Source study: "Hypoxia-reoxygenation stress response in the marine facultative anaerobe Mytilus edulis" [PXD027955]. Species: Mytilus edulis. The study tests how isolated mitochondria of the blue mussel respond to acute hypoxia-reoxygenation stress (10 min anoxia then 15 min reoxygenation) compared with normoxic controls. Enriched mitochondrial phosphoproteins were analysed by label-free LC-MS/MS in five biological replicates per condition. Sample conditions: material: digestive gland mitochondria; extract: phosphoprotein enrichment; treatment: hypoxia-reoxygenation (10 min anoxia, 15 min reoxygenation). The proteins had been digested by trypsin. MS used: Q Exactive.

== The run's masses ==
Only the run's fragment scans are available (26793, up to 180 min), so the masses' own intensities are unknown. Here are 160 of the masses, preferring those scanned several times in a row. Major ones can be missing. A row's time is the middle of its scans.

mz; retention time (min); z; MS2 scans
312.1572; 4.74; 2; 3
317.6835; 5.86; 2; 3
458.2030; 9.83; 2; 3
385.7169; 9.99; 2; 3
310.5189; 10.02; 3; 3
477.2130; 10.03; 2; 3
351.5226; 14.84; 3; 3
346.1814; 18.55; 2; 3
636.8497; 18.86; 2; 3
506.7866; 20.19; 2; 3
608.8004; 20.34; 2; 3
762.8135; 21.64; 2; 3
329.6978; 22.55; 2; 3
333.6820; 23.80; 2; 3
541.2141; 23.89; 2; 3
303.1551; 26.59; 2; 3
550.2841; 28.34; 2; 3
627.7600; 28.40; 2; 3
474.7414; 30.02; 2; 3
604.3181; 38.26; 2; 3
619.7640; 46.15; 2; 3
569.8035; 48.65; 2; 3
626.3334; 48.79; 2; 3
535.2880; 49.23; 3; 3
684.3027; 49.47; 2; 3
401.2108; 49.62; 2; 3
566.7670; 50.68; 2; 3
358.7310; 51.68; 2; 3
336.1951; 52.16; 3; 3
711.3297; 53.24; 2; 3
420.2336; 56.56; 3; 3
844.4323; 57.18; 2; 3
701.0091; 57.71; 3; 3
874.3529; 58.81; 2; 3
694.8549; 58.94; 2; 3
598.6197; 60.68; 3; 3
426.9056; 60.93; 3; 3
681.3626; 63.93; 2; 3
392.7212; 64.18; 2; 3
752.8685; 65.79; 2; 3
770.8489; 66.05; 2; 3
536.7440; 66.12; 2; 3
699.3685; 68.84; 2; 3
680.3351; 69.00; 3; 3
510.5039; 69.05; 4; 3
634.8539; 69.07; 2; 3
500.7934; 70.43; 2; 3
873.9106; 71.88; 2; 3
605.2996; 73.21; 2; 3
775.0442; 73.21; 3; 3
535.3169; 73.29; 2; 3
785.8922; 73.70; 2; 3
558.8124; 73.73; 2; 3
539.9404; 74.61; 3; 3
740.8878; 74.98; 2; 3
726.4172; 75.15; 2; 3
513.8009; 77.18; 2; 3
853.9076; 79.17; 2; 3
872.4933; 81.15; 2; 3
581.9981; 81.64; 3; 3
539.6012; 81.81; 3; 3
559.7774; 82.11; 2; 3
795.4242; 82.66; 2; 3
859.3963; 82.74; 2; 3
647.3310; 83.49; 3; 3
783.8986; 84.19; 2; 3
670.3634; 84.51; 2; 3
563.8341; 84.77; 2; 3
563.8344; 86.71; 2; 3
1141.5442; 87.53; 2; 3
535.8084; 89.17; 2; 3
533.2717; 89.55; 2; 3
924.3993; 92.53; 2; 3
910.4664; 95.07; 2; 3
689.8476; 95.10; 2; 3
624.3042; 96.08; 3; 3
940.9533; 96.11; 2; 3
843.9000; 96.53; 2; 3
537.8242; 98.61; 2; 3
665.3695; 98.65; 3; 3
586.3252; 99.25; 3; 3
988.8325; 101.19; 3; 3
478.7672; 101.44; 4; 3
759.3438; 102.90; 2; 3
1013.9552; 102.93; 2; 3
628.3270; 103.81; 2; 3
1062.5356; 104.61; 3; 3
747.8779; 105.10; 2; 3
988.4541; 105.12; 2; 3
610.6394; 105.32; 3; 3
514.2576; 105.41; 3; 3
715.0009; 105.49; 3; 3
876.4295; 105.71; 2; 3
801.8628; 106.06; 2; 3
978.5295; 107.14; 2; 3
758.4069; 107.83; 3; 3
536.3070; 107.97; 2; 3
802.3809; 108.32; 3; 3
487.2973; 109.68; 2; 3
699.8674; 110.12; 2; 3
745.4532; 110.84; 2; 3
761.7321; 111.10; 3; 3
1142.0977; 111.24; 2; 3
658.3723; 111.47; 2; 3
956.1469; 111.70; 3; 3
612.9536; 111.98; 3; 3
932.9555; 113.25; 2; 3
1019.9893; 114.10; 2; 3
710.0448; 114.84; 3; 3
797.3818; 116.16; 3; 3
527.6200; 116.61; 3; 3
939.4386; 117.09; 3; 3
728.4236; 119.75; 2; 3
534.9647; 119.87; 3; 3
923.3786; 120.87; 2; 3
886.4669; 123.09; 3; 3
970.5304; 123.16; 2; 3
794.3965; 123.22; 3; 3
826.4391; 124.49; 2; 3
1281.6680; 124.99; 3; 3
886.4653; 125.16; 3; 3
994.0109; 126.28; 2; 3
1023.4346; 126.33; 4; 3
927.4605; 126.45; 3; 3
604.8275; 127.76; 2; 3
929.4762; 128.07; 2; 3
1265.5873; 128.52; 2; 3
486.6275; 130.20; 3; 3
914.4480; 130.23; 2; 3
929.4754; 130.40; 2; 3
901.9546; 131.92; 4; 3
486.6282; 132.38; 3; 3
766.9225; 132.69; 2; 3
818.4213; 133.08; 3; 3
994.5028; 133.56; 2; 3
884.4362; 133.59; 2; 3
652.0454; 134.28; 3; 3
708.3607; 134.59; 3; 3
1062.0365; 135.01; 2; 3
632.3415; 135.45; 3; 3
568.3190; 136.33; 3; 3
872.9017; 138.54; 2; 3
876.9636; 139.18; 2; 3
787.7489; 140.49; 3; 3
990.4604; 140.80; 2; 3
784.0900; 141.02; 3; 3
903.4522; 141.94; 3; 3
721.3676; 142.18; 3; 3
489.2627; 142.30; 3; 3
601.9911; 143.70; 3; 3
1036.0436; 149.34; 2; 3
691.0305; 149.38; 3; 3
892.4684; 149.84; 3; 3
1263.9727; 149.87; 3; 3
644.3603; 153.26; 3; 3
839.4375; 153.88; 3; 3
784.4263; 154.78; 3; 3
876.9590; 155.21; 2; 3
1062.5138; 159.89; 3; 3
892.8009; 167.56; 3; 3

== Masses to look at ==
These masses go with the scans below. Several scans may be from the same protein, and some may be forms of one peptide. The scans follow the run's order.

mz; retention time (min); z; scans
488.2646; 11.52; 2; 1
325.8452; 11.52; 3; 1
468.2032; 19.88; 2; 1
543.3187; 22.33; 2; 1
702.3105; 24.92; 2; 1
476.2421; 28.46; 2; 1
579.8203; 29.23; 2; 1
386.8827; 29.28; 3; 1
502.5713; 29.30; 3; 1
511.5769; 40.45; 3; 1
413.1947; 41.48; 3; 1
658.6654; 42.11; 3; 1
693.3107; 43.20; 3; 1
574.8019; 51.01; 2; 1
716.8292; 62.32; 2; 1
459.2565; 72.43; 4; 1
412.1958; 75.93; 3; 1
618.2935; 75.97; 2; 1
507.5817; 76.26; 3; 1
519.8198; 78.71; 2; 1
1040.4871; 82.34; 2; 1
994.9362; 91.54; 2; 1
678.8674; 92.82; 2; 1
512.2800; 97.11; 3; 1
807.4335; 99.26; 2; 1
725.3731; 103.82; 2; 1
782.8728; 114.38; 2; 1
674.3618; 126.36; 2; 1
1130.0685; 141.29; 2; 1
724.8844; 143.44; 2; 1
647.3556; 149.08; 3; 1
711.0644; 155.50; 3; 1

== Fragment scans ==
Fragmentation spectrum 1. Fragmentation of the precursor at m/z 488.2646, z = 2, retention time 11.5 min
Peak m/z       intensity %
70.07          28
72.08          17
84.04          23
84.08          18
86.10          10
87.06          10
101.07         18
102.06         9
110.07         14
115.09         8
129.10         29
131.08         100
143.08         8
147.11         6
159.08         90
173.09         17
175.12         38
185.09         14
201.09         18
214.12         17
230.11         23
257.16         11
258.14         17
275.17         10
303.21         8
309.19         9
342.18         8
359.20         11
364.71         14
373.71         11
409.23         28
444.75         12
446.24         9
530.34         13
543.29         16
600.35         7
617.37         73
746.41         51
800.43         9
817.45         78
Leading candidate: SAAESNLKR
Match confidence: 0.99
Ion assignments: 175.12 [y1] | 303.21 [y2] | 530.34 [y4] | 617.37 [y5] | 309.19 [y5 2+] | 746.41 [y6] | 373.71 [y6 2+] | 817.45 [y7] | 409.23 [y7 2+] | 444.75 [y8 2+] | 159.08 [b2] | 230.11 [b3] | 257.16 [y4-NH3 2+] | 600.35 [y5-NH3] | 364.71 [y6-H2O 2+] | 800.43 [y7-NH3] | 131.08 [a2] | 115.09 [int. AA-CO] | 143.08 [int. AA] | 173.09 [int. AE-CO] | 201.09 [int. AE] | 84.04 [imm(E-H2O)] | 84.08 [imm(K-NH3)] | 86.10 [imm(L/I)] | 87.06 [imm(N)] | 102.06 [imm(E)]

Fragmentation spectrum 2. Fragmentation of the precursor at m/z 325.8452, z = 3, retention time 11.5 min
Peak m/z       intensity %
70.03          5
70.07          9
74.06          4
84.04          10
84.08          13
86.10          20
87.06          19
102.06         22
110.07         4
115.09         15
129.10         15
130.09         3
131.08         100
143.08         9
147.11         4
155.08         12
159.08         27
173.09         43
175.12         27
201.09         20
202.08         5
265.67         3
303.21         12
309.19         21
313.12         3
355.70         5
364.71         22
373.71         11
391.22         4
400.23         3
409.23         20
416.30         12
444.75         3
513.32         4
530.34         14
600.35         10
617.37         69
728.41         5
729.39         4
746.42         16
Same neutral mass as scan 1, in a different charge state and at about the same time. Shared peaks include scan 1's y2, y4, y5, y5 2+, y6, y6 2+, y7 2+ and y8 2+.
Leading candidate: SAAESNLKR
Match confidence: 0.99
Ion assignments: 175.12 [y1] | 303.21 [y2] | 416.30 [y3] | 530.34 [y4] | 265.67 [y4 2+] | 617.37 [y5] | 309.19 [y5 2+] | 746.42 [y6] | 373.71 [y6 2+] | 409.23 [y7 2+] | 444.75 [y8 2+] | 159.08 [b2] | 513.32 [y4-NH3] | 600.35 [y5-NH3] | 728.41 [y6-H2O] | 729.39 [y6-NH3] | 364.71 [y6-H2O 2+] | 400.23 [y7-H2O 2+] | 131.08 [a2] | 115.09 [int. AA-CO] | 143.08 [int. AA] | 173.09 [int. AE-CO] | 201.09 [int. AE] | 202.08 [int. SN] | 84.04 [imm(E-H2O)] | 84.08 [imm(K-NH3)] | 86.10 [imm(L/I)] | 87.06 [imm(N)] | 102.06 [imm(E)]

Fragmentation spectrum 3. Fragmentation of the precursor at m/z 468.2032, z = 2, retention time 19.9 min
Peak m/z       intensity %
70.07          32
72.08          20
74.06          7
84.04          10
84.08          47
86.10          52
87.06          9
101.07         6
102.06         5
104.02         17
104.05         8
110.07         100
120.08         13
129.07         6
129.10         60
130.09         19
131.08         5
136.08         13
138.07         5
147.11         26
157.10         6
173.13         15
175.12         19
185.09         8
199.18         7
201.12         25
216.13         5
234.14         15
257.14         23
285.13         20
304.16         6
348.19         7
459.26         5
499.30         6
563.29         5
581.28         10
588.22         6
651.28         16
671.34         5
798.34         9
Leading candidate: HFGMDNSK
Match confidence: 0.99
Ion assignments: 147.11 [y1] | 234.14 [y2] | 348.19 [y3] | 651.28 [y6] | 798.34 [y7] | 285.13 [b2] | 588.22 [b5] | 129.10 [y1-H2O] | 130.09 [y1-NH3] | 216.13 [y2-H2O] | 257.14 [a2] | 84.08 [imm(K-NH3)] | 87.06 [imm(N)] | 104.05 [imm(M)] | 110.07 [imm(H)] | 120.08 [imm(F)]

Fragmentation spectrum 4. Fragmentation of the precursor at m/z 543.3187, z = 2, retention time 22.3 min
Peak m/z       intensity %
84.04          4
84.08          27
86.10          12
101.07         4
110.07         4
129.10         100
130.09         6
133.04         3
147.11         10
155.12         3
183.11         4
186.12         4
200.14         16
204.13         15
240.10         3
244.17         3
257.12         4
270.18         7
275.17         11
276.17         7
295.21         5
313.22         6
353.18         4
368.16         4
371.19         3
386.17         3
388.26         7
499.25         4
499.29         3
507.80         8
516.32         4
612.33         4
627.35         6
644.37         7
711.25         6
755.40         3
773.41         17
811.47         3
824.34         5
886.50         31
Leading candidate: AKLEQQLAGK
Match confidence: 0.99
Ion assignments: 147.11 [y1] | 204.13 [y2] | 275.17 [y3] | 388.26 [y4] | 516.32 [y5] | 644.37 [y6] | 773.41 [y7] | 886.50 [y8] | 507.80 [y9 2+] | 200.14 [b2] | 313.22 [b3] | 811.47 [b7] | 129.10 [y1-H2O] | 130.09 [y1-NH3] | 186.12 [y2-H2O] | 627.35 [y6-NH3] | 755.40 [y7-H2O] | 183.11 [b2-NH3] | 295.21 [b3-H2O] | 257.12 [int. QQ] | 353.18 [int. LEQ-H2O] | 368.16 [int. EQQ-H2O] | 371.19 [int. LEQ] | 386.17 [int. EQQ] | 499.25 [int. LEQQ] | 84.04 [imm(E-H2O)] | 84.08 [imm(K-NH3)] | 86.10 [imm(L/I)] | 101.07 [imm(Q)]

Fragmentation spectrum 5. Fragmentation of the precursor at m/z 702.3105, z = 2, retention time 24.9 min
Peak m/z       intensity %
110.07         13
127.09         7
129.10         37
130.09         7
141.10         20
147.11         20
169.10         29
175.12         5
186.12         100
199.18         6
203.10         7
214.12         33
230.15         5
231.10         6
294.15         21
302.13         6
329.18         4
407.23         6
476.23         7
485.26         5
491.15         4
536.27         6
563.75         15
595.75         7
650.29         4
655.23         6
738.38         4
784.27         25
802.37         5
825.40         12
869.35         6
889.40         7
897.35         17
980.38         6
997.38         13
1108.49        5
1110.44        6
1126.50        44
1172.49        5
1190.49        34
Leading candidate: NVGDESHEEIM[+15.9949]K
Match confidence: 0.99
Ion assignments: 147.11 [y1] | 294.15 [y2] | 407.23 [y3] | 536.27 [y4] | 802.37 [y6] | 889.40 [y7] | 1190.49 [y10] | 595.75 [y10 2+] | 214.12 [b2] | 997.38 [b9] | 129.10 [y1-H2O] | 130.09 [y1-NH3] | 230.15 [y2-CH4SO] | 738.38 [y6-CH4SO] | 825.40 [y7-CH4SO] | 1172.49 [y10-H2O] | 563.75 [y10-CH4SO 2+] | 186.12 [a2] | 110.07 [imm(H)]

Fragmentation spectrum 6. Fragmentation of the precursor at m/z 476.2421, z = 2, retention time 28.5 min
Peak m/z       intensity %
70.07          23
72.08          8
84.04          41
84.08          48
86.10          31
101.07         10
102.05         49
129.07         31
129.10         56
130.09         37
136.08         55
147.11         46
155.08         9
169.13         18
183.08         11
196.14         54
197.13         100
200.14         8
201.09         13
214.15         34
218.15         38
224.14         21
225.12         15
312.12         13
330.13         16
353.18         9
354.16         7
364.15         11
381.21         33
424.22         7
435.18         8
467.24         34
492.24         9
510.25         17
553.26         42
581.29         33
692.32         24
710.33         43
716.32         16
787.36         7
Leading candidate: QLEAESFK
Match confidence: 0.99
Ion assignments: 147.11 [y1] | 381.21 [y3] | 510.25 [y4] | 581.29 [y5] | 710.33 [y6] | 129.10 [y1-H2O] | 130.09 [y1-NH3] | 492.24 [y4-H2O] | 692.32 [y6-H2O] | 224.14 [b2-H2O] | 225.12 [b2-NH3] | 353.18 [b3-H2O] | 354.16 [b3-NH3] | 424.22 [b4-H2O] | 553.26 [b5-H2O] | 787.36 [b7-H2O] | 101.07 [a1] | 214.15 [a2] | 467.24 [p-H2O 2+] | 183.08 [int. EA-H2O] | 201.09 [int. EA] | 312.12 [int. EAE-H2O] | 330.13 [int. EAE] | 364.15 [int. ESF] | 435.18 [int. AESF] | 84.04 [imm(E-H2O)] | 84.08 [imm(K-NH3)] | 86.10 [imm(L/I)] | 102.05 [imm(E)]

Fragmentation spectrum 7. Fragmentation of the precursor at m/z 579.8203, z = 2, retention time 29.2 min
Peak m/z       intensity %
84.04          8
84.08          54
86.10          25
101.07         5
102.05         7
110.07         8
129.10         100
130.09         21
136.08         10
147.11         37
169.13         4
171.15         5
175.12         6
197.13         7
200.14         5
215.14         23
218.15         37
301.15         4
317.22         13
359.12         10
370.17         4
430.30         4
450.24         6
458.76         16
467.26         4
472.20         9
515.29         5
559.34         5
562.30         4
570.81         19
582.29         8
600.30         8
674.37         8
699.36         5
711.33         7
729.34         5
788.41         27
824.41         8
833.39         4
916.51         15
Leading candidate: ELKNDEIVAK
Match confidence: 0.99
Ion assignments: 147.11 [y1] | 218.15 [y2] | 317.22 [y3] | 430.30 [y4] | 559.34 [y5] | 674.37 [y6] | 788.41 [y7] | 916.51 [y8] | 458.76 [y8 2+] | 600.30 [b5] | 729.34 [b6] | 129.10 [y1-H2O] | 130.09 [y1-NH3] | 200.14 [y2-H2O] | 450.24 [y8-NH3 2+] | 467.26 [b4-H2O] | 582.29 [b5-H2O] | 711.33 [b6-H2O] | 824.41 [b7-H2O] | 102.05 [a1] | 215.14 [a2] | 570.81 [p-H2O 2+] | 359.12 [int. NDE] | 472.20 [int. NDEI] | 84.04 [imm(E-H2O)] | 84.08 [imm(K-NH3)] | 86.10 [imm(L/I)]

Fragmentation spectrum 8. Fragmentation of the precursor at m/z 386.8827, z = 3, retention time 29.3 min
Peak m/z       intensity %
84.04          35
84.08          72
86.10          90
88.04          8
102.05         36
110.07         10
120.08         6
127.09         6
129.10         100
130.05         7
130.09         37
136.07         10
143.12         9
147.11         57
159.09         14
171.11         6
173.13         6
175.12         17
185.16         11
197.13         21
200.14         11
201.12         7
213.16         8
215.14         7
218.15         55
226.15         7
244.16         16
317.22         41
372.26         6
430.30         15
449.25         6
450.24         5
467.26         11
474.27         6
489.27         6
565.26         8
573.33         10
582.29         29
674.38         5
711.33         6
Same neutral mass as scan 7, at another charge and at about the same time. Shared peaks include that scan's y1, y2, y3 and y4.
Leading candidate: ELKNDEIVAK
Match confidence: 0.99
Ion assignments: 147.11 [y1] | 218.15 [y2] | 317.22 [y3] | 430.30 [y4] | 129.10 [y1-H2O] | 130.09 [y1-NH3] | 200.14 [y2-H2O] | 201.12 [y2-NH3] | 467.26 [b4-H2O] | 582.29 [b5-H2O] | 711.33 [b6-H2O] | 102.05 [a1] | 215.14 [a2] | 143.12 [int. VA-CO] | 171.11 [int. VA] | 185.16 [int. IV-CO] | 213.16 [int. IV] | 84.04 [imm(E-H2O)] | 84.08 [imm(K-NH3)] | 86.10 [imm(L/I)] | 88.04 [imm(D)]

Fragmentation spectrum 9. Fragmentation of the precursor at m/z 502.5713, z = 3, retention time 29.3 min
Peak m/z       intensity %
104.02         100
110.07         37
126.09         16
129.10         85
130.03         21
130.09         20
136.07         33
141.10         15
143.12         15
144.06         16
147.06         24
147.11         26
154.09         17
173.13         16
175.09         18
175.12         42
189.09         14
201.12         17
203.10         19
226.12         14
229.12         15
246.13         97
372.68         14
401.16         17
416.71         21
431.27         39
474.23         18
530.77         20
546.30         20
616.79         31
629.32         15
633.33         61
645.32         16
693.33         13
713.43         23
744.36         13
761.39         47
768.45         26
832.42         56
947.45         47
Leading candidate: C[+71.0371]VGDLDAQSDKQR
Match confidence: 0.70
Ion assignments: 175.12 [y1] | 431.27 [y3] | 546.30 [y4] | 633.33 [y5] | 761.39 [y6] | 832.42 [y7] | 416.71 [y7 2+] | 947.45 [y8] | 474.23 [y8 2+] | 530.77 [y9 2+] | 616.79 [y11 2+] | 744.36 [y6-NH3] | 372.68 [y6-NH3 2+] | 147.06 [a1] | 246.13 [a2] | 201.12 [int. DL-CO] | 229.12 [int. DL] | 401.16 [int. GDLD]

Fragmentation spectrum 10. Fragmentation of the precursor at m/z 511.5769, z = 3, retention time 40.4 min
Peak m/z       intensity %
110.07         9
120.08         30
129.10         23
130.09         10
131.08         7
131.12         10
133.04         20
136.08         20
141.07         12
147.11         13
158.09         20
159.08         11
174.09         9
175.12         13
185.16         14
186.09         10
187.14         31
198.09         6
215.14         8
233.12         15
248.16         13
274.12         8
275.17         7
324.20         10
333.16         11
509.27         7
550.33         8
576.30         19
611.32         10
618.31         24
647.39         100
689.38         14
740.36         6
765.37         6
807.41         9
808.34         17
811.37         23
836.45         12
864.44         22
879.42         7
Leading candidate: IC[+57.0215]SVGHNFPGSETK
Match confidence: 0.90
Ion assignments: 147.11 [y1] | 248.16 [y2] | 618.31 [y6] | 765.37 [y7] | 879.42 [y8] | 274.12 [b2] | 129.10 [y1-H2O] | 130.09 [y1-NH3] | 333.16 [a3] | 110.07 [imm(H)] | 120.08 [imm(F)] | 133.04 [imm(C(cam))]

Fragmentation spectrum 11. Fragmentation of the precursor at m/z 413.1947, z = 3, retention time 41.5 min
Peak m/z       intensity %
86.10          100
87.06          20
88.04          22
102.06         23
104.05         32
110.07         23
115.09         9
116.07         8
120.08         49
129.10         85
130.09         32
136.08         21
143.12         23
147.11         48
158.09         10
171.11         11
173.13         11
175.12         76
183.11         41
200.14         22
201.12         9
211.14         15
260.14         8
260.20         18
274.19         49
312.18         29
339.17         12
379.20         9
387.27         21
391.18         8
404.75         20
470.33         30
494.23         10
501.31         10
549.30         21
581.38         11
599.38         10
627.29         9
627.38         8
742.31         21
Leading candidate: unassigned

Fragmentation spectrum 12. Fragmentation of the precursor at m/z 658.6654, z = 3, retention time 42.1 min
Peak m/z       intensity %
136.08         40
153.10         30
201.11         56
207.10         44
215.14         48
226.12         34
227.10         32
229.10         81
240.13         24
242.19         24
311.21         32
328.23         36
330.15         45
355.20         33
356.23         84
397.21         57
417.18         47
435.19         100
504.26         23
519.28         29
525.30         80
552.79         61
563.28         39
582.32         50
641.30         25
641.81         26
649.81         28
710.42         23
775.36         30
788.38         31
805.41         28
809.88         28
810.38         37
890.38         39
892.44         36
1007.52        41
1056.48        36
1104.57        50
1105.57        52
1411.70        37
Leading candidate: KGGLPEKEENSELKPMTS
Match confidence: 0.99
Ion assignments: 207.10 [y2] | 435.19 [y4] | 563.28 [y5] | 805.41 [y7] | 892.44 [y8] | 809.88 [y14 2+] | 356.23 [b4] | 582.32 [b6] | 710.42 [b7] | 649.81 [b12 2+] | 1411.70 [b13] | 417.18 [y4-H2O] | 788.38 [y7-NH3] | 226.12 [b3-NH3] | 641.30 [b12-NH3 2+] | 328.23 [a4] | 330.15 [int. PMT] | 355.20 [int. PEK] | 397.21 [int. GLPE] | 641.81 [b12-NH3 2+ iso1] | 810.38 [y14 2+ iso1]

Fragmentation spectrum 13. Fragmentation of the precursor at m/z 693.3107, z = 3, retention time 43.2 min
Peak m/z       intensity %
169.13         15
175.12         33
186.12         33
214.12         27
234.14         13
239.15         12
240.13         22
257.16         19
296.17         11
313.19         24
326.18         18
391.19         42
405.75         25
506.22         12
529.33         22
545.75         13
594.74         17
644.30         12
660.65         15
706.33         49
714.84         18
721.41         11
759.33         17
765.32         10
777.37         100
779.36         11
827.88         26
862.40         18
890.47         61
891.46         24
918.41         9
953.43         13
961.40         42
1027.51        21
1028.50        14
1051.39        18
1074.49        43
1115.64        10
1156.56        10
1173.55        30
Leading candidate: KQS[+79.9663]PEGSQEHLASIDTDR
Match confidence: 0.99
Ion assignments: 175.12 [y1] | 391.19 [y3] | 506.22 [y4] | 706.33 [y6] | 777.37 [y7] | 890.47 [y8] | 1027.51 [y9] | 1156.56 [y10] | 714.84 [y13 2+] | 779.36 [y14 2+] | 827.88 [y15 2+] | 257.16 [b2] | 1051.39 [b9] | 594.74 [b10 2+] | 862.40 [y16-H3PO4 2+] | 239.15 [b2-H2O] | 240.13 [b2-NH3] | 326.18 [b3-H3PO4] | 953.43 [b9-H3PO4] | 545.75 [b10-H3PO4 2+] | 660.65 [p-H3PO4 3+]

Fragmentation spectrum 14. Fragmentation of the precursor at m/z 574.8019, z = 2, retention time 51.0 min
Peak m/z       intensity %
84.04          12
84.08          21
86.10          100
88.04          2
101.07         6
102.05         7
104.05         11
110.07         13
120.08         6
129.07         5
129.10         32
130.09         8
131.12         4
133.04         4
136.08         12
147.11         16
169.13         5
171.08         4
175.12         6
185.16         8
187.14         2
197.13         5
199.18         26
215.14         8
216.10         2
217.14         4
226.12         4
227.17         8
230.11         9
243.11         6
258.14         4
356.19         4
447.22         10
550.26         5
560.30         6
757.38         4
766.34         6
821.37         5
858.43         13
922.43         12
Leading candidate: LLTNM[+15.9949]LGQDK
Match confidence: 0.99
Ion assignments: 147.11 [y1] | 447.22 [y4] | 560.30 [y5] | 821.37 [y7] | 922.43 [y8] | 227.17 [b2] | 129.10 [y1-H2O] | 130.09 [y1-NH3] | 757.38 [y7-CH4SO] | 858.43 [y8-CH4SO] | 199.18 [a2] | 187.14 [int. LT-CO] | 197.13 [int. LT-H2O] | 215.14 [int. LT] | 216.10 [int. TN] | 84.04 [imm(Q-NH3)] | 84.08 [imm(K-NH3)] | 86.10 [imm(L/I)] | 88.04 [imm(D)] | 101.07 [imm(Q)] | 104.05 [imm(M)]

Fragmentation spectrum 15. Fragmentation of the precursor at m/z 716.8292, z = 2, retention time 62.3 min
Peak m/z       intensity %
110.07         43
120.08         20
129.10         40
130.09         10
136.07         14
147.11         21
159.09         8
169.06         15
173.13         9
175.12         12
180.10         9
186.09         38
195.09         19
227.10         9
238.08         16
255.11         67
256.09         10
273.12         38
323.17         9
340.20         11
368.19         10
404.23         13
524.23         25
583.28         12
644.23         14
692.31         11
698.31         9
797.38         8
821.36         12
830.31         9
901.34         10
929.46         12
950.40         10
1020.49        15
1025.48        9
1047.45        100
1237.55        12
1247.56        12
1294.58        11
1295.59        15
Leading candidate: GQSLPEEC[+57.0215]GAWAK
Match confidence: 0.99
Ion assignments: 147.11 [y1] | 404.23 [y3] | 692.31 [y6] | 821.36 [y7] | 950.40 [y8] | 1047.45 [y9] | 524.23 [y9 2+] | 1247.56 [y11] | 186.09 [b2] | 273.12 [b3] | 129.10 [y1-H2O] | 130.09 [y1-NH3] | 169.06 [b2-NH3] | 255.11 [b3-H2O] | 256.09 [b3-NH3] | 368.19 [b4-H2O] | 227.10 [int. PE] | 644.23 [int. PEEC[+57.0215]GA] | 159.09 [imm(W)]

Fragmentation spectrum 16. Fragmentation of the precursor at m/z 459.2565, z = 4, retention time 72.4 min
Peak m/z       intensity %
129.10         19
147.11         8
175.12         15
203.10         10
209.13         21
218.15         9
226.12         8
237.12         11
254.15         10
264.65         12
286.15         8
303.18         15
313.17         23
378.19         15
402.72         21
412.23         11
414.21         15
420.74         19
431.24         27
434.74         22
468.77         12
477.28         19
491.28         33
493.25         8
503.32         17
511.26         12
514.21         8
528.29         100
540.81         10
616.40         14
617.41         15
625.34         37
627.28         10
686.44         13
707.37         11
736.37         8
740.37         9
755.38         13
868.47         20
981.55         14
Leading candidate: LKDFHNLLVEPPQQR
Match confidence: 0.98
Ion assignments: 175.12 [y1] | 303.18 [y2] | 431.24 [y3] | 528.29 [y4] | 264.65 [y4 2+] | 625.34 [y5] | 313.17 [y5 2+] | 755.38 [b6] | 378.19 [b6 2+] | 868.47 [b7] | 434.74 [b7 2+] | 981.55 [b8] | 491.28 [b8 2+] | 540.81 [b9 2+] | 286.15 [y2-NH3] | 414.21 [y3-NH3] | 511.26 [y4-NH3] | 736.37 [y6-H2O] | 226.12 [int. PQ] | 514.21 [int. DFHN]

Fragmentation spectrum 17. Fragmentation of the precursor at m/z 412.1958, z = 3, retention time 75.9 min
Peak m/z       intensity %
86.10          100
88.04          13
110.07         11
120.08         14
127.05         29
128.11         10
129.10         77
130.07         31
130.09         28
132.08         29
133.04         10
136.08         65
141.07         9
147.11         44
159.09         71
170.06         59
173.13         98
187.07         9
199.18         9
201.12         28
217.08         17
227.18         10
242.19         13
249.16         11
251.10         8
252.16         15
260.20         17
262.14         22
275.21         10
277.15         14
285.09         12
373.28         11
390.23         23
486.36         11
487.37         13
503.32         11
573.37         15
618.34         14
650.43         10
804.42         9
Leading candidate: WDEWDLKDK
Match confidence: 0.99
Ion assignments: 147.11 [y1] | 262.14 [y2] | 390.23 [y3] | 503.32 [y4] | 252.16 [y4 2+] | 618.34 [y5] | 804.42 [y6] | 129.10 [y1-H2O] | 130.09 [y1-NH3] | 86.10 [imm(L/I)] | 88.04 [imm(D)] | 159.09 [imm(W)]

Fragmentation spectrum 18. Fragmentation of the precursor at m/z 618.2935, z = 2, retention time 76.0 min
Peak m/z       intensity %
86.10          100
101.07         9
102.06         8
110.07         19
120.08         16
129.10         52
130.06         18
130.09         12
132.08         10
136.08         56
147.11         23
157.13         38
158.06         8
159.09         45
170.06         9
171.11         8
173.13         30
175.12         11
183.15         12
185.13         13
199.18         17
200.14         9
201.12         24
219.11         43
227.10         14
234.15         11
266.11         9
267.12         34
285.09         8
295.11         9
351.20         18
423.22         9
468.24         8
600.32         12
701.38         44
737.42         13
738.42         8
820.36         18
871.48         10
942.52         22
Leading candidate: WDEWDLKDK via the M+1 peak
Match confidence: 0.45
Ion assignments: 147.11 [y1] | 129.10 [y1-H2O] | 130.09 [y1-NH3] | 86.10 [imm(L/I)] | 102.06 [imm(E)] | 159.09 [imm(W)]

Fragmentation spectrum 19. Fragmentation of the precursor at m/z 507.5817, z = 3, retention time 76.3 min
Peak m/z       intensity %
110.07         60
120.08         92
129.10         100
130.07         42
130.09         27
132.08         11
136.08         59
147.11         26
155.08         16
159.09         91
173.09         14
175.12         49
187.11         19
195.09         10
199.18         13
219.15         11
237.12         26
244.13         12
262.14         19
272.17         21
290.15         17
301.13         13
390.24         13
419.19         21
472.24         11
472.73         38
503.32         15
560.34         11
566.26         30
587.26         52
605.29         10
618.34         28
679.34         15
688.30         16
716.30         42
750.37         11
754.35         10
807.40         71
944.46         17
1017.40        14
Leading candidate: ERWDEWDLKDK via the M+1 peak
Match confidence: 0.99
Ion assignments: 147.11 [y1] | 262.14 [y2] | 390.24 [y3] | 503.32 [y4] | 618.34 [y5] | 472.24 [b3] | 587.26 [b4] | 716.30 [b5] | 1017.40 [b7] | 129.10 [y1-H2O] | 130.09 [y1-NH3] | 244.13 [y2-H2O] | 187.11 [y3-NH3 2+] | 688.30 [a5] | 159.09 [imm(W)]

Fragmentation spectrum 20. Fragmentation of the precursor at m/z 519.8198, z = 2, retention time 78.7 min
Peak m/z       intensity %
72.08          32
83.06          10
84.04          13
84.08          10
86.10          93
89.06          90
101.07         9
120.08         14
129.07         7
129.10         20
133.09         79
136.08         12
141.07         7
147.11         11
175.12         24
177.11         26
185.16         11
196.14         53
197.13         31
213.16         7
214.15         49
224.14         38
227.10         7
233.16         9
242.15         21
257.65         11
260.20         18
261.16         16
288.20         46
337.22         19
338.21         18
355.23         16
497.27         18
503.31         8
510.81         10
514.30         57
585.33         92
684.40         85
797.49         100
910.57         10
Leading candidate: QLLVAPELR
Match confidence: 0.99
Ion assignments: 175.12 [y1] | 288.20 [y2] | 514.30 [y4] | 257.65 [y4 2+] | 585.33 [y5] | 684.40 [y6] | 797.49 [y7] | 910.57 [y8] | 242.15 [b2] | 355.23 [b3] | 497.27 [y4-NH3] | 224.14 [b2-H2O] | 337.22 [b3-H2O] | 338.21 [b3-NH3] | 101.07 [a1] | 214.15 [a2] | 510.81 [p-H2O 2+] | 185.16 [int. LV-CO] | 213.16 [int. LV] | 227.10 [int. PE] | 72.08 [imm(V)] | 84.04 [imm(E-H2O)] | 86.10 [imm(L/I)]

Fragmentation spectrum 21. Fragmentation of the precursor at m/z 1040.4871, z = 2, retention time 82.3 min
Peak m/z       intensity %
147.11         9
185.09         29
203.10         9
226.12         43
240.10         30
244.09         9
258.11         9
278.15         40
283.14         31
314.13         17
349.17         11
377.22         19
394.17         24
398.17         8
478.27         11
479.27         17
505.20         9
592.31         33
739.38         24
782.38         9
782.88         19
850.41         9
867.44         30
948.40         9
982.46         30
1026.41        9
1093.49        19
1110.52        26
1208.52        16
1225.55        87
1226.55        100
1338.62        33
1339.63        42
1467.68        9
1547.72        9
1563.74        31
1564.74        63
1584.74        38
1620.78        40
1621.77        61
Leading candidate: TTEQGPQIDQDQFNTVMK
Match confidence: 0.99
Ion assignments: 147.11 [y1] | 278.15 [y2] | 377.22 [y3] | 478.27 [y4] | 592.31 [y5] | 739.38 [y6] | 867.44 [y7] | 982.46 [y8] | 1110.52 [y9] | 1225.55 [y10] | 1338.62 [y11] | 1563.74 [y13] | 782.38 [y13 2+] | 1620.78 [y14] | 203.10 [b2] | 850.41 [y7-NH3] | 1093.49 [y9-NH3] | 1208.52 [y10-NH3] | 185.09 [b2-H2O] | 314.13 [b3-H2O] | 226.12 [int. PQ] | 240.10 [int. EQ-H2O] | 244.09 [int. DQ] | 258.11 [int. EQ] | 283.14 [int. QGP] | 505.20 [int. DQFN] | 1226.55 [y10 iso1] | 1339.63 [y11 iso1] | 1621.77 [y14 iso1]

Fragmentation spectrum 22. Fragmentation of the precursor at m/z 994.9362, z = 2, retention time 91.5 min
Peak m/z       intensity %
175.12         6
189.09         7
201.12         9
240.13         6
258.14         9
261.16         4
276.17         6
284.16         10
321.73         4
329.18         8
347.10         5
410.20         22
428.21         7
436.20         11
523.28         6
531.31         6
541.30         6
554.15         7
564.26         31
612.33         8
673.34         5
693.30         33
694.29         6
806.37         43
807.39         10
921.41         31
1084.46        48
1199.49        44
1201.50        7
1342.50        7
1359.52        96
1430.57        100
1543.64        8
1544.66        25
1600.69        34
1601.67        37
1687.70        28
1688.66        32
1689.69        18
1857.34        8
Leading candidate: STLSGLAC[+57.0215]DYDIEQC[+57.0215]TR
Match confidence: 0.99
Ion assignments: 175.12 [y1] | 276.17 [y2] | 436.20 [y3] | 564.26 [y4] | 693.30 [y5] | 806.37 [y6] | 921.41 [y7] | 1084.46 [y8] | 1199.49 [y9] | 1359.52 [y10] | 1430.57 [y11] | 1543.64 [y12] | 1600.69 [y13] | 1687.70 [y14] | 189.09 [b2] | 1342.50 [y10-NH3] | 284.16 [b3-H2O] | 428.21 [b5-H2O] | 541.30 [b6-H2O] | 612.33 [b7-H2O] | 201.12 [int. LS] | 240.13 [int. LSG-H2O] | 258.14 [int. LSG] | 329.18 [int. SGLA] | 554.15 [int. C[+57.0215]DYD]

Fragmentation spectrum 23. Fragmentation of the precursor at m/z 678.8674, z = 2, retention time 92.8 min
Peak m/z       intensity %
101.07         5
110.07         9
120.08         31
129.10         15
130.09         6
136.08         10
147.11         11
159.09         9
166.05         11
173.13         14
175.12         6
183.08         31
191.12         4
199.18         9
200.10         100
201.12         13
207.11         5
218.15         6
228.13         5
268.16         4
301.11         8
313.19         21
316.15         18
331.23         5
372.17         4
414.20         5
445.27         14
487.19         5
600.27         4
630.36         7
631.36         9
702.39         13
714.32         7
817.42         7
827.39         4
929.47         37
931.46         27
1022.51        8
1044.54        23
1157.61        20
Leading candidate: AQIINDAWNLAK
Match confidence: 0.99
Ion assignments: 147.11 [y1] | 218.15 [y2] | 331.23 [y3] | 445.27 [y4] | 631.36 [y5] | 702.39 [y6] | 817.42 [y7] | 931.46 [y8] | 1044.54 [y9] | 200.10 [b2] | 313.19 [b3] | 129.10 [y1-H2O] | 130.09 [y1-NH3] | 201.12 [y2-NH3] | 183.08 [b2-NH3] | 228.13 [int. IN] | 301.11 [int. NDA] | 372.17 [int. AWN] | 414.20 [int. INDA] | 487.19 [int. NDAW] | 101.07 [imm(Q)] | 159.09 [imm(W)]

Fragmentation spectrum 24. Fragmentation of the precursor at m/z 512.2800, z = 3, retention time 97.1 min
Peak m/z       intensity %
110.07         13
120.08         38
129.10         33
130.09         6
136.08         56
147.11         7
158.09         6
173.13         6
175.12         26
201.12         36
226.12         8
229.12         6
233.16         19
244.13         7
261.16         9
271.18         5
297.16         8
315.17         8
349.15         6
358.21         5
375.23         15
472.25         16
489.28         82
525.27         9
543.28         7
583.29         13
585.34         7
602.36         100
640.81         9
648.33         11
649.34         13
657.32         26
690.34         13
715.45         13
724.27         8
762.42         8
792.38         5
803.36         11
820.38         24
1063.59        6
Leading candidate: DLDKANYLINSLR
Match confidence: 0.99
Ion assignments: 175.12 [y1] | 375.23 [y3] | 489.28 [y4] | 602.36 [y5] | 715.45 [y6] | 1063.59 [y9] | 229.12 [b2] | 543.28 [b5] | 657.32 [b6] | 820.38 [b7] | 158.09 [y1-NH3] | 271.18 [y2-NH3] | 358.21 [y3-NH3] | 585.34 [y5-NH3] | 525.27 [b5-H2O] | 803.36 [b7-NH3] | 201.12 [a2] | 792.38 [a7] | 244.13 [int. DK] | 315.17 [int. DKA] | 349.15 [int. ANY] | 136.08 [imm(Y)]

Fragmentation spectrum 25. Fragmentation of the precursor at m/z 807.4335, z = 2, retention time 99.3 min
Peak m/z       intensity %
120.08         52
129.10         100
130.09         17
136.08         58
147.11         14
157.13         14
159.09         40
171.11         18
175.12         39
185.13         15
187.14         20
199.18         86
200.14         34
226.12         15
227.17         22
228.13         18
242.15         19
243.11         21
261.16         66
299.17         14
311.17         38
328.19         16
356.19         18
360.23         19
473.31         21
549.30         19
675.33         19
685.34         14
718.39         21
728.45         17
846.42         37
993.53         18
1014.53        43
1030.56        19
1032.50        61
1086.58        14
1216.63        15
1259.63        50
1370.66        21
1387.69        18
Leading candidate: IIQGGIWEEDLVNK
Match confidence: 0.99
Ion assignments: 147.11 [y1] | 261.16 [y2] | 360.23 [y3] | 473.31 [y4] | 846.42 [y7] | 1032.50 [y8] | 1259.63 [y11] | 1387.69 [y12] | 227.17 [b2] | 129.10 [y1-H2O] | 130.09 [y1-NH3] | 1370.66 [y12-NH3] | 685.34 [y12-H2O 2+] | 199.18 [a2] | 171.11 [int. GI] | 228.13 [int. GGI] | 242.15 [int. IQ] | 243.11 [int. QGG] | 299.17 [int. IQG] | 356.19 [int. IQGG] | 159.09 [imm(W)]

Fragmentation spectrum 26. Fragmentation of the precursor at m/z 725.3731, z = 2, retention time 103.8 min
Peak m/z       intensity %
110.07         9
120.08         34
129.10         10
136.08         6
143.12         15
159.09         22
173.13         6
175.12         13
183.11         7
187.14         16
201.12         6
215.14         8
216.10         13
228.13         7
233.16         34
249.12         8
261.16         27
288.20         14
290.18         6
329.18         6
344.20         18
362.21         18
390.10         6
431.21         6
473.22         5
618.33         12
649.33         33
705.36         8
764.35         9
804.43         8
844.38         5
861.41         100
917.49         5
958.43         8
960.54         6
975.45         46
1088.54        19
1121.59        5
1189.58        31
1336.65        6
Leading candidate: IFTLNPDMTEIR
Match confidence: 0.99
Ion assignments: 175.12 [y1] | 288.20 [y2] | 649.33 [y5] | 764.35 [y6] | 861.41 [y7] | 431.21 [y7 2+] | 975.45 [y8] | 1088.54 [y9] | 1189.58 [y10] | 1336.65 [y11] | 261.16 [b2] | 362.21 [b3] | 844.38 [y7-NH3] | 958.43 [y8-NH3] | 344.20 [b3-H2O] | 233.16 [a2] | 187.14 [int. TL-CO] | 215.14 [int. TL] | 228.13 [int. LN] | 249.12 [int. FT] | 329.18 [int. TLN] | 120.08 [imm(F)]

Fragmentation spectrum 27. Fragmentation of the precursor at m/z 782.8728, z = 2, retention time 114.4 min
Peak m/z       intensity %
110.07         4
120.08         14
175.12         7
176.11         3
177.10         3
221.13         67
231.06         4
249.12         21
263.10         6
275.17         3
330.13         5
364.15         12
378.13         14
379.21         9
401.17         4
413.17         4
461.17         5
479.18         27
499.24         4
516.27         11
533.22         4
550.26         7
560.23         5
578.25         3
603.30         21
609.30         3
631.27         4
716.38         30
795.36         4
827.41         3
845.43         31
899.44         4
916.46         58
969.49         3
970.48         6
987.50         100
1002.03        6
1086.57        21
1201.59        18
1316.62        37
Leading candidate: TFDDVAAELSHGFR
Match confidence: 0.99
Ion assignments: 175.12 [y1] | 379.21 [y3] | 516.27 [y4] | 603.30 [y5] | 716.38 [y6] | 845.43 [y7] | 916.46 [y8] | 987.50 [y9] | 1086.57 [y10] | 1201.59 [y11] | 1316.62 [y12] | 249.12 [b2] | 364.15 [b3] | 479.18 [b4] | 578.25 [b5] | 499.24 [y4-NH3] | 827.41 [y7-H2O] | 899.44 [y8-NH3] | 969.49 [y9-H2O] | 970.48 [y9-NH3] | 461.17 [b4-H2O] | 560.23 [b5-H2O] | 631.27 [b6-H2O] | 221.13 [a2] | 231.06 [int. DD] | 263.10 [int. FD] | 330.13 [int. DDV] | 378.13 [int. FDD] | 401.17 [int. DDVA] | 110.07 [imm(H)] | 120.08 [imm(F)]

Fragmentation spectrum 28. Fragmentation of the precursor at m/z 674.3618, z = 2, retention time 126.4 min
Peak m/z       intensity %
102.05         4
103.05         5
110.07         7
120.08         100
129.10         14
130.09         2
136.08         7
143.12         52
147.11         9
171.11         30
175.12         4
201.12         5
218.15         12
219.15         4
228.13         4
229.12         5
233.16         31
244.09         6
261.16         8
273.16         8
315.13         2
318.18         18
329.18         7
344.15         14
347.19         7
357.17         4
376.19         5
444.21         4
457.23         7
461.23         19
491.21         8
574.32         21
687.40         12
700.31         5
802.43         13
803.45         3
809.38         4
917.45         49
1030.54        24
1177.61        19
Leading candidate: AVFLDDILNEAK
Match confidence: 0.99
Ion assignments: 147.11 [y1] | 218.15 [y2] | 347.19 [y3] | 461.23 [y4] | 574.32 [y5] | 687.40 [y6] | 802.43 [y7] | 917.45 [y8] | 1030.54 [y9] | 1177.61 [y10] | 171.11 [b2] | 318.18 [b3] | 129.10 [y1-H2O] | 130.09 [y1-NH3] | 201.12 [y2-NH3] | 329.18 [y3-H2O] | 444.21 [y4-NH3] | 143.12 [a2] | 228.13 [int. LN] | 229.12 [int. LD] | 233.16 [int. FL-CO] | 244.09 [int. NE] | 261.16 [int. FL] | 315.13 [int. NEA] | 344.15 [int. LDD] | 357.17 [int. LNE] | 376.19 [int. FLD] | 457.23 [int. LDDI] | 491.21 [int. FLDD] | 102.05 [imm(E)] | 120.08 [imm(F)]

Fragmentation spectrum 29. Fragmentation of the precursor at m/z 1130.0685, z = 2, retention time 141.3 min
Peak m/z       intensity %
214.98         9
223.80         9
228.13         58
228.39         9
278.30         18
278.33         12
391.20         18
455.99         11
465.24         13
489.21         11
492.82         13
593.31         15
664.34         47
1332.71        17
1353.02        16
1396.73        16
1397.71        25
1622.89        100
Leading candidate: INYLGDWGTQYGLLAQGFNK via the M+1 peak
Match confidence: 0.90
Ion assignments: 465.24 [y4] | 593.31 [y5] | 664.34 [y6] | 1396.73 [y13] | 228.13 [b2] | 391.20 [b3]

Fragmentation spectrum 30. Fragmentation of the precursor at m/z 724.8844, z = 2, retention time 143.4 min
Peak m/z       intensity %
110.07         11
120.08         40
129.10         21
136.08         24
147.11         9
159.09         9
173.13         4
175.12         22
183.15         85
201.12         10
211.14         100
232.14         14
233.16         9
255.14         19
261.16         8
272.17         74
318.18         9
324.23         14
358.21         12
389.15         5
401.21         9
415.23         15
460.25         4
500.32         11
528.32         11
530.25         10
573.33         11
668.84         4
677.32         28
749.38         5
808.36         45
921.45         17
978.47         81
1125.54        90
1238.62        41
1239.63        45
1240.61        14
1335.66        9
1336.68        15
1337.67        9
Leading candidate: LPLFGLMFEEPR
Match confidence: 0.99
Ion assignments: 175.12 [y1] | 272.17 [y2] | 401.21 [y3] | 530.25 [y4] | 677.32 [y5] | 808.36 [y6] | 921.45 [y7] | 978.47 [y8] | 1125.54 [y9] | 1238.62 [y10] | 211.14 [b2] | 324.23 [b3] | 528.32 [b5] | 255.14 [y2-NH3] | 183.15 [a2] | 500.32 [a5] | 233.16 [int. LF-CO] | 261.16 [int. LF] | 318.18 [int. LFG] | 358.21 [int. PLF] | 415.23 [int. PLFG] | 120.08 [imm(F)] | 1239.63 [y10 iso1]

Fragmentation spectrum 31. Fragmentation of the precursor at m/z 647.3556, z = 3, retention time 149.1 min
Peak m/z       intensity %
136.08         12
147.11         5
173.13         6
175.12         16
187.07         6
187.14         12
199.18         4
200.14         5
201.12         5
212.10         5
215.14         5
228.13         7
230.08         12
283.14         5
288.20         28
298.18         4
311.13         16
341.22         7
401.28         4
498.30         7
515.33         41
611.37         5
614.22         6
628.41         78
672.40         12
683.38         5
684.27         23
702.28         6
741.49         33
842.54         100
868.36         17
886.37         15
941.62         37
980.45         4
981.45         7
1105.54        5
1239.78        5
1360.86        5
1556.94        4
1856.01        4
Leading candidate: EGAAMGNAPSIVTILNLIR
Match confidence: 0.90
Ion assignments: 175.12 [y1] | 288.20 [y2] | 401.28 [y3] | 515.33 [y4] | 628.41 [y5] | 741.49 [y6] | 842.54 [y7] | 941.62 [y8] | 187.07 [b2] | 702.28 [b8] | 886.37 [b10] | 498.30 [y4-NH3] | 611.37 [y11-NH3 2+] | 311.13 [b4-H2O] | 614.22 [b7-NH3] | 684.27 [b8-H2O] | 868.36 [b10-H2O] | 981.45 [b11-H2O] | 173.13 [int. SI-CO] | 187.14 [int. TI-CO] | 200.14 [int. LN-CO] | 201.12 [int. SI] | 215.14 [int. TI] | 228.13 [int. LN] | 283.14 [int. NAP] | 298.18 [int. PSI] | 341.22 [int. ILN]

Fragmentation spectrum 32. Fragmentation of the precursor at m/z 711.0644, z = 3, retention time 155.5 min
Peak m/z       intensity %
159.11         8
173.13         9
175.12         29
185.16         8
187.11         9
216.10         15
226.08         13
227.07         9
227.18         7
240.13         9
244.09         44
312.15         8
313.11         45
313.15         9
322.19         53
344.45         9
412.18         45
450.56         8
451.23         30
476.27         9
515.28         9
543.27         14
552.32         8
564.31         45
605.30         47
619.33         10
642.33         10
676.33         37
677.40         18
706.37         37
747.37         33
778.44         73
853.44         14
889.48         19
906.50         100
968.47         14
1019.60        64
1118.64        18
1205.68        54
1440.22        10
Leading candidate: NESVIVNGLSVIQTLLEFR
Match confidence: 0.99
Ion assignments: 175.12 [y1] | 322.19 [y2] | 451.23 [y3] | 564.31 [y4] | 677.40 [y5] | 778.44 [y6] | 906.50 [y7] | 1019.60 [y8] | 1118.64 [y9] | 1205.68 [y10] | 244.09 [b2] | 543.27 [b5] | 642.33 [b6] | 889.48 [y7-NH3] | 226.08 [b2-H2O] | 227.07 [b2-NH3] | 313.11 [b3-H2O] | 412.18 [b4-H2O] | 216.10 [a2] | 515.28 [a5] | 159.11 [int. SV-CO] | 187.11 [int. SV] | 227.18 [int. LL]

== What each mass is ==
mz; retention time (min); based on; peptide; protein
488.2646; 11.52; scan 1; SAAESNLKR; aldehyde dehydrogenase (NAD(+)) (A0A8S3T4E0)
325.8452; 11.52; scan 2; SAAESNLKR; aldehyde dehydrogenase (NAD(+)) (A0A8S3T4E0)
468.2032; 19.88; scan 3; HFGMDNSK; ANPEP (A0A8S3PNA1)
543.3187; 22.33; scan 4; AKLEQQLAGK; SRGAP (A0A8S3SW40)
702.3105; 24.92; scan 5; NVGDESHEEIM[+15.9949]K; SRGAP (A0A8S3SW40)
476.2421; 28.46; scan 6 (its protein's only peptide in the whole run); QLEAESFK; Uncharacterized protein (A0A8S3QZW3) (rests on one peptide)
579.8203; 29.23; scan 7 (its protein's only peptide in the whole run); ELKNDEIVAK; Uncharacterized protein (A0A8S3VIT4) (rests on one peptide)
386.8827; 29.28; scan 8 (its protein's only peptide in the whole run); ELKNDEIVAK; Uncharacterized protein (A0A8S3VIT4) (rests on one peptide)
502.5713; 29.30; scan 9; C[+71.0371]VGDLDAQSDKQR (uncertain); SRGAP (A0A8S3SW40), if the peptide is right
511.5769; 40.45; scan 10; IC[+57.0215]SVGHNFPGSETK; long-chain-fatty-acid--CoA ligase (A0A8S3UBC2)
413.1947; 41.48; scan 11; not assigned; -
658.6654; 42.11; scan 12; KGGLPEKEENSELKPMTS; Major facilitator superfamily (MFS) profile domain-containing protein (A0A8S3REW9)
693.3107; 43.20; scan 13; KQS[+79.9663]PEGSQEHLASIDTDR; Uncharacterized protein (A0A8S3Q444)
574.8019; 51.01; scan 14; LLTNM[+15.9949]LGQDK; Uncharacterized protein (A0A8S3Q444)
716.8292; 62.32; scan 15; GQSLPEEC[+57.0215]GAWAK; a variant or close relative of EF-hand domain-containing protein (A0A8S3UAI9)
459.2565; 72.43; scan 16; LKDFHNLLVEPPQQR; Uncharacterized protein (A0A8S3Q444)
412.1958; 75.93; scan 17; WDEWDLKDK; EF-hand domain-containing protein (A0A8S3UAI9)
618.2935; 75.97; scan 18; WDEWDLKDK via the M+1 peak (only a guess); EF-hand domain-containing protein (A0A8S3UAI9), if the peptide is right
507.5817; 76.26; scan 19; ERWDEWDLKDK via the M+1 peak; EF-hand domain-containing protein (A0A8S3UAI9)
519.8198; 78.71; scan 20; QLLVAPELR; Major facilitator superfamily (MFS) profile domain-containing protein (A0A8S3REW9)
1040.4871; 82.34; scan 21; TTEQGPQIDQDQFNTVMK; aldehyde dehydrogenase (NAD(+)) (A0A8S3T4E0)
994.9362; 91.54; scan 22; STLSGLAC[+57.0215]DYDIEQC[+57.0215]TR; ANPEP (A0A8S3PNA1)
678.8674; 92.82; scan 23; AQIINDAWNLAK; ANPEP (A0A8S3PNA1)
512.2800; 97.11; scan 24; DLDKANYLINSLR; aldehyde dehydrogenase (NAD(+)) (A0A8S3T4E0)
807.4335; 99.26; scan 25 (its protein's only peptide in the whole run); IIQGGIWEEDLVNK; Methyltransferase FkbM domain-containing protein (A0A8S3RF50) (rests on one peptide)
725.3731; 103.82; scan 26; IFTLNPDMTEIR; PLCL2 (A0A8S3VPE6)
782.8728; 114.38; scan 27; TFDDVAAELSHGFR; Major facilitator superfamily (MFS) profile domain-containing protein (A0A8S3REW9)
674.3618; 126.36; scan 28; AVFLDDILNEAK; Probable arginine--tRNA ligase, mitochondrial (A0A8S3S861)
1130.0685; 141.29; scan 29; INYLGDWGTQYGLLAQGFNK via the M+1 peak; Probable arginine--tRNA ligase, mitochondrial (A0A8S3S861)
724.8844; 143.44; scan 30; LPLFGLMFEEPR; EF-hand domain-containing protein (A0A8S3UAI9)
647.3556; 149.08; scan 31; EGAAMGNAPSIVTILNLIR; EF-hand domain-containing protein (A0A8S3UAI9)
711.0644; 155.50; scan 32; NESVIVNGLSVIQTLLEFR; Uncharacterized protein (A0A8S3Q444)

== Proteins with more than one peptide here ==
- Scans 1, 2, 21 and 24: 3 peptides of aldehyde dehydrogenase (NAD(+)) (MEDL_37064, A0A8S3T4E0). These scans cover residues 276-284, 358-375 and 455-467 of its 520 residues.
- Scans 3, 22 and 23: 3 peptides of ANPEP (MEDL_617, A0A8S3PNA1). These scans cover residues 717-728, 790-797 and 807-823 of its 1053 residues.
- Scans 4 and 5: 2 peptides of SRGAP (MEDL_34424, A0A8S3SW40). These scans cover residues 127-138 and 172-181 of its 396 residues. Scan 9 may belong here too.
- Scans 12, 20 and 27: 3 peptides of Major facilitator superfamily (MFS) profile domain-containing protein (MEDL_19721, A0A8S3REW9). These scans cover residues 309-317, 515-528 and 533-550 of its 550 residues.
- Scans 13, 14, 16 and 32: 4 peptides of Uncharacterized protein (MEDL_4328, A0A8S3Q444). These scans cover residues 210-256 and 272-286 of its 612 residues.
- Scans 15, 17, 19, 30 and 31: 5 peptides of EF-hand domain-containing protein (MEDL_53384, A0A8S3UAI9) or of its close relatives. Scan 18 may belong here too.
- Scans 28 and 29: 2 peptides of Probable arginine--tRNA ligase, mitochondrial (MEDL_28248, A0A8S3S861). These scans cover residues 178-197 and 413-424 of its 602 residues.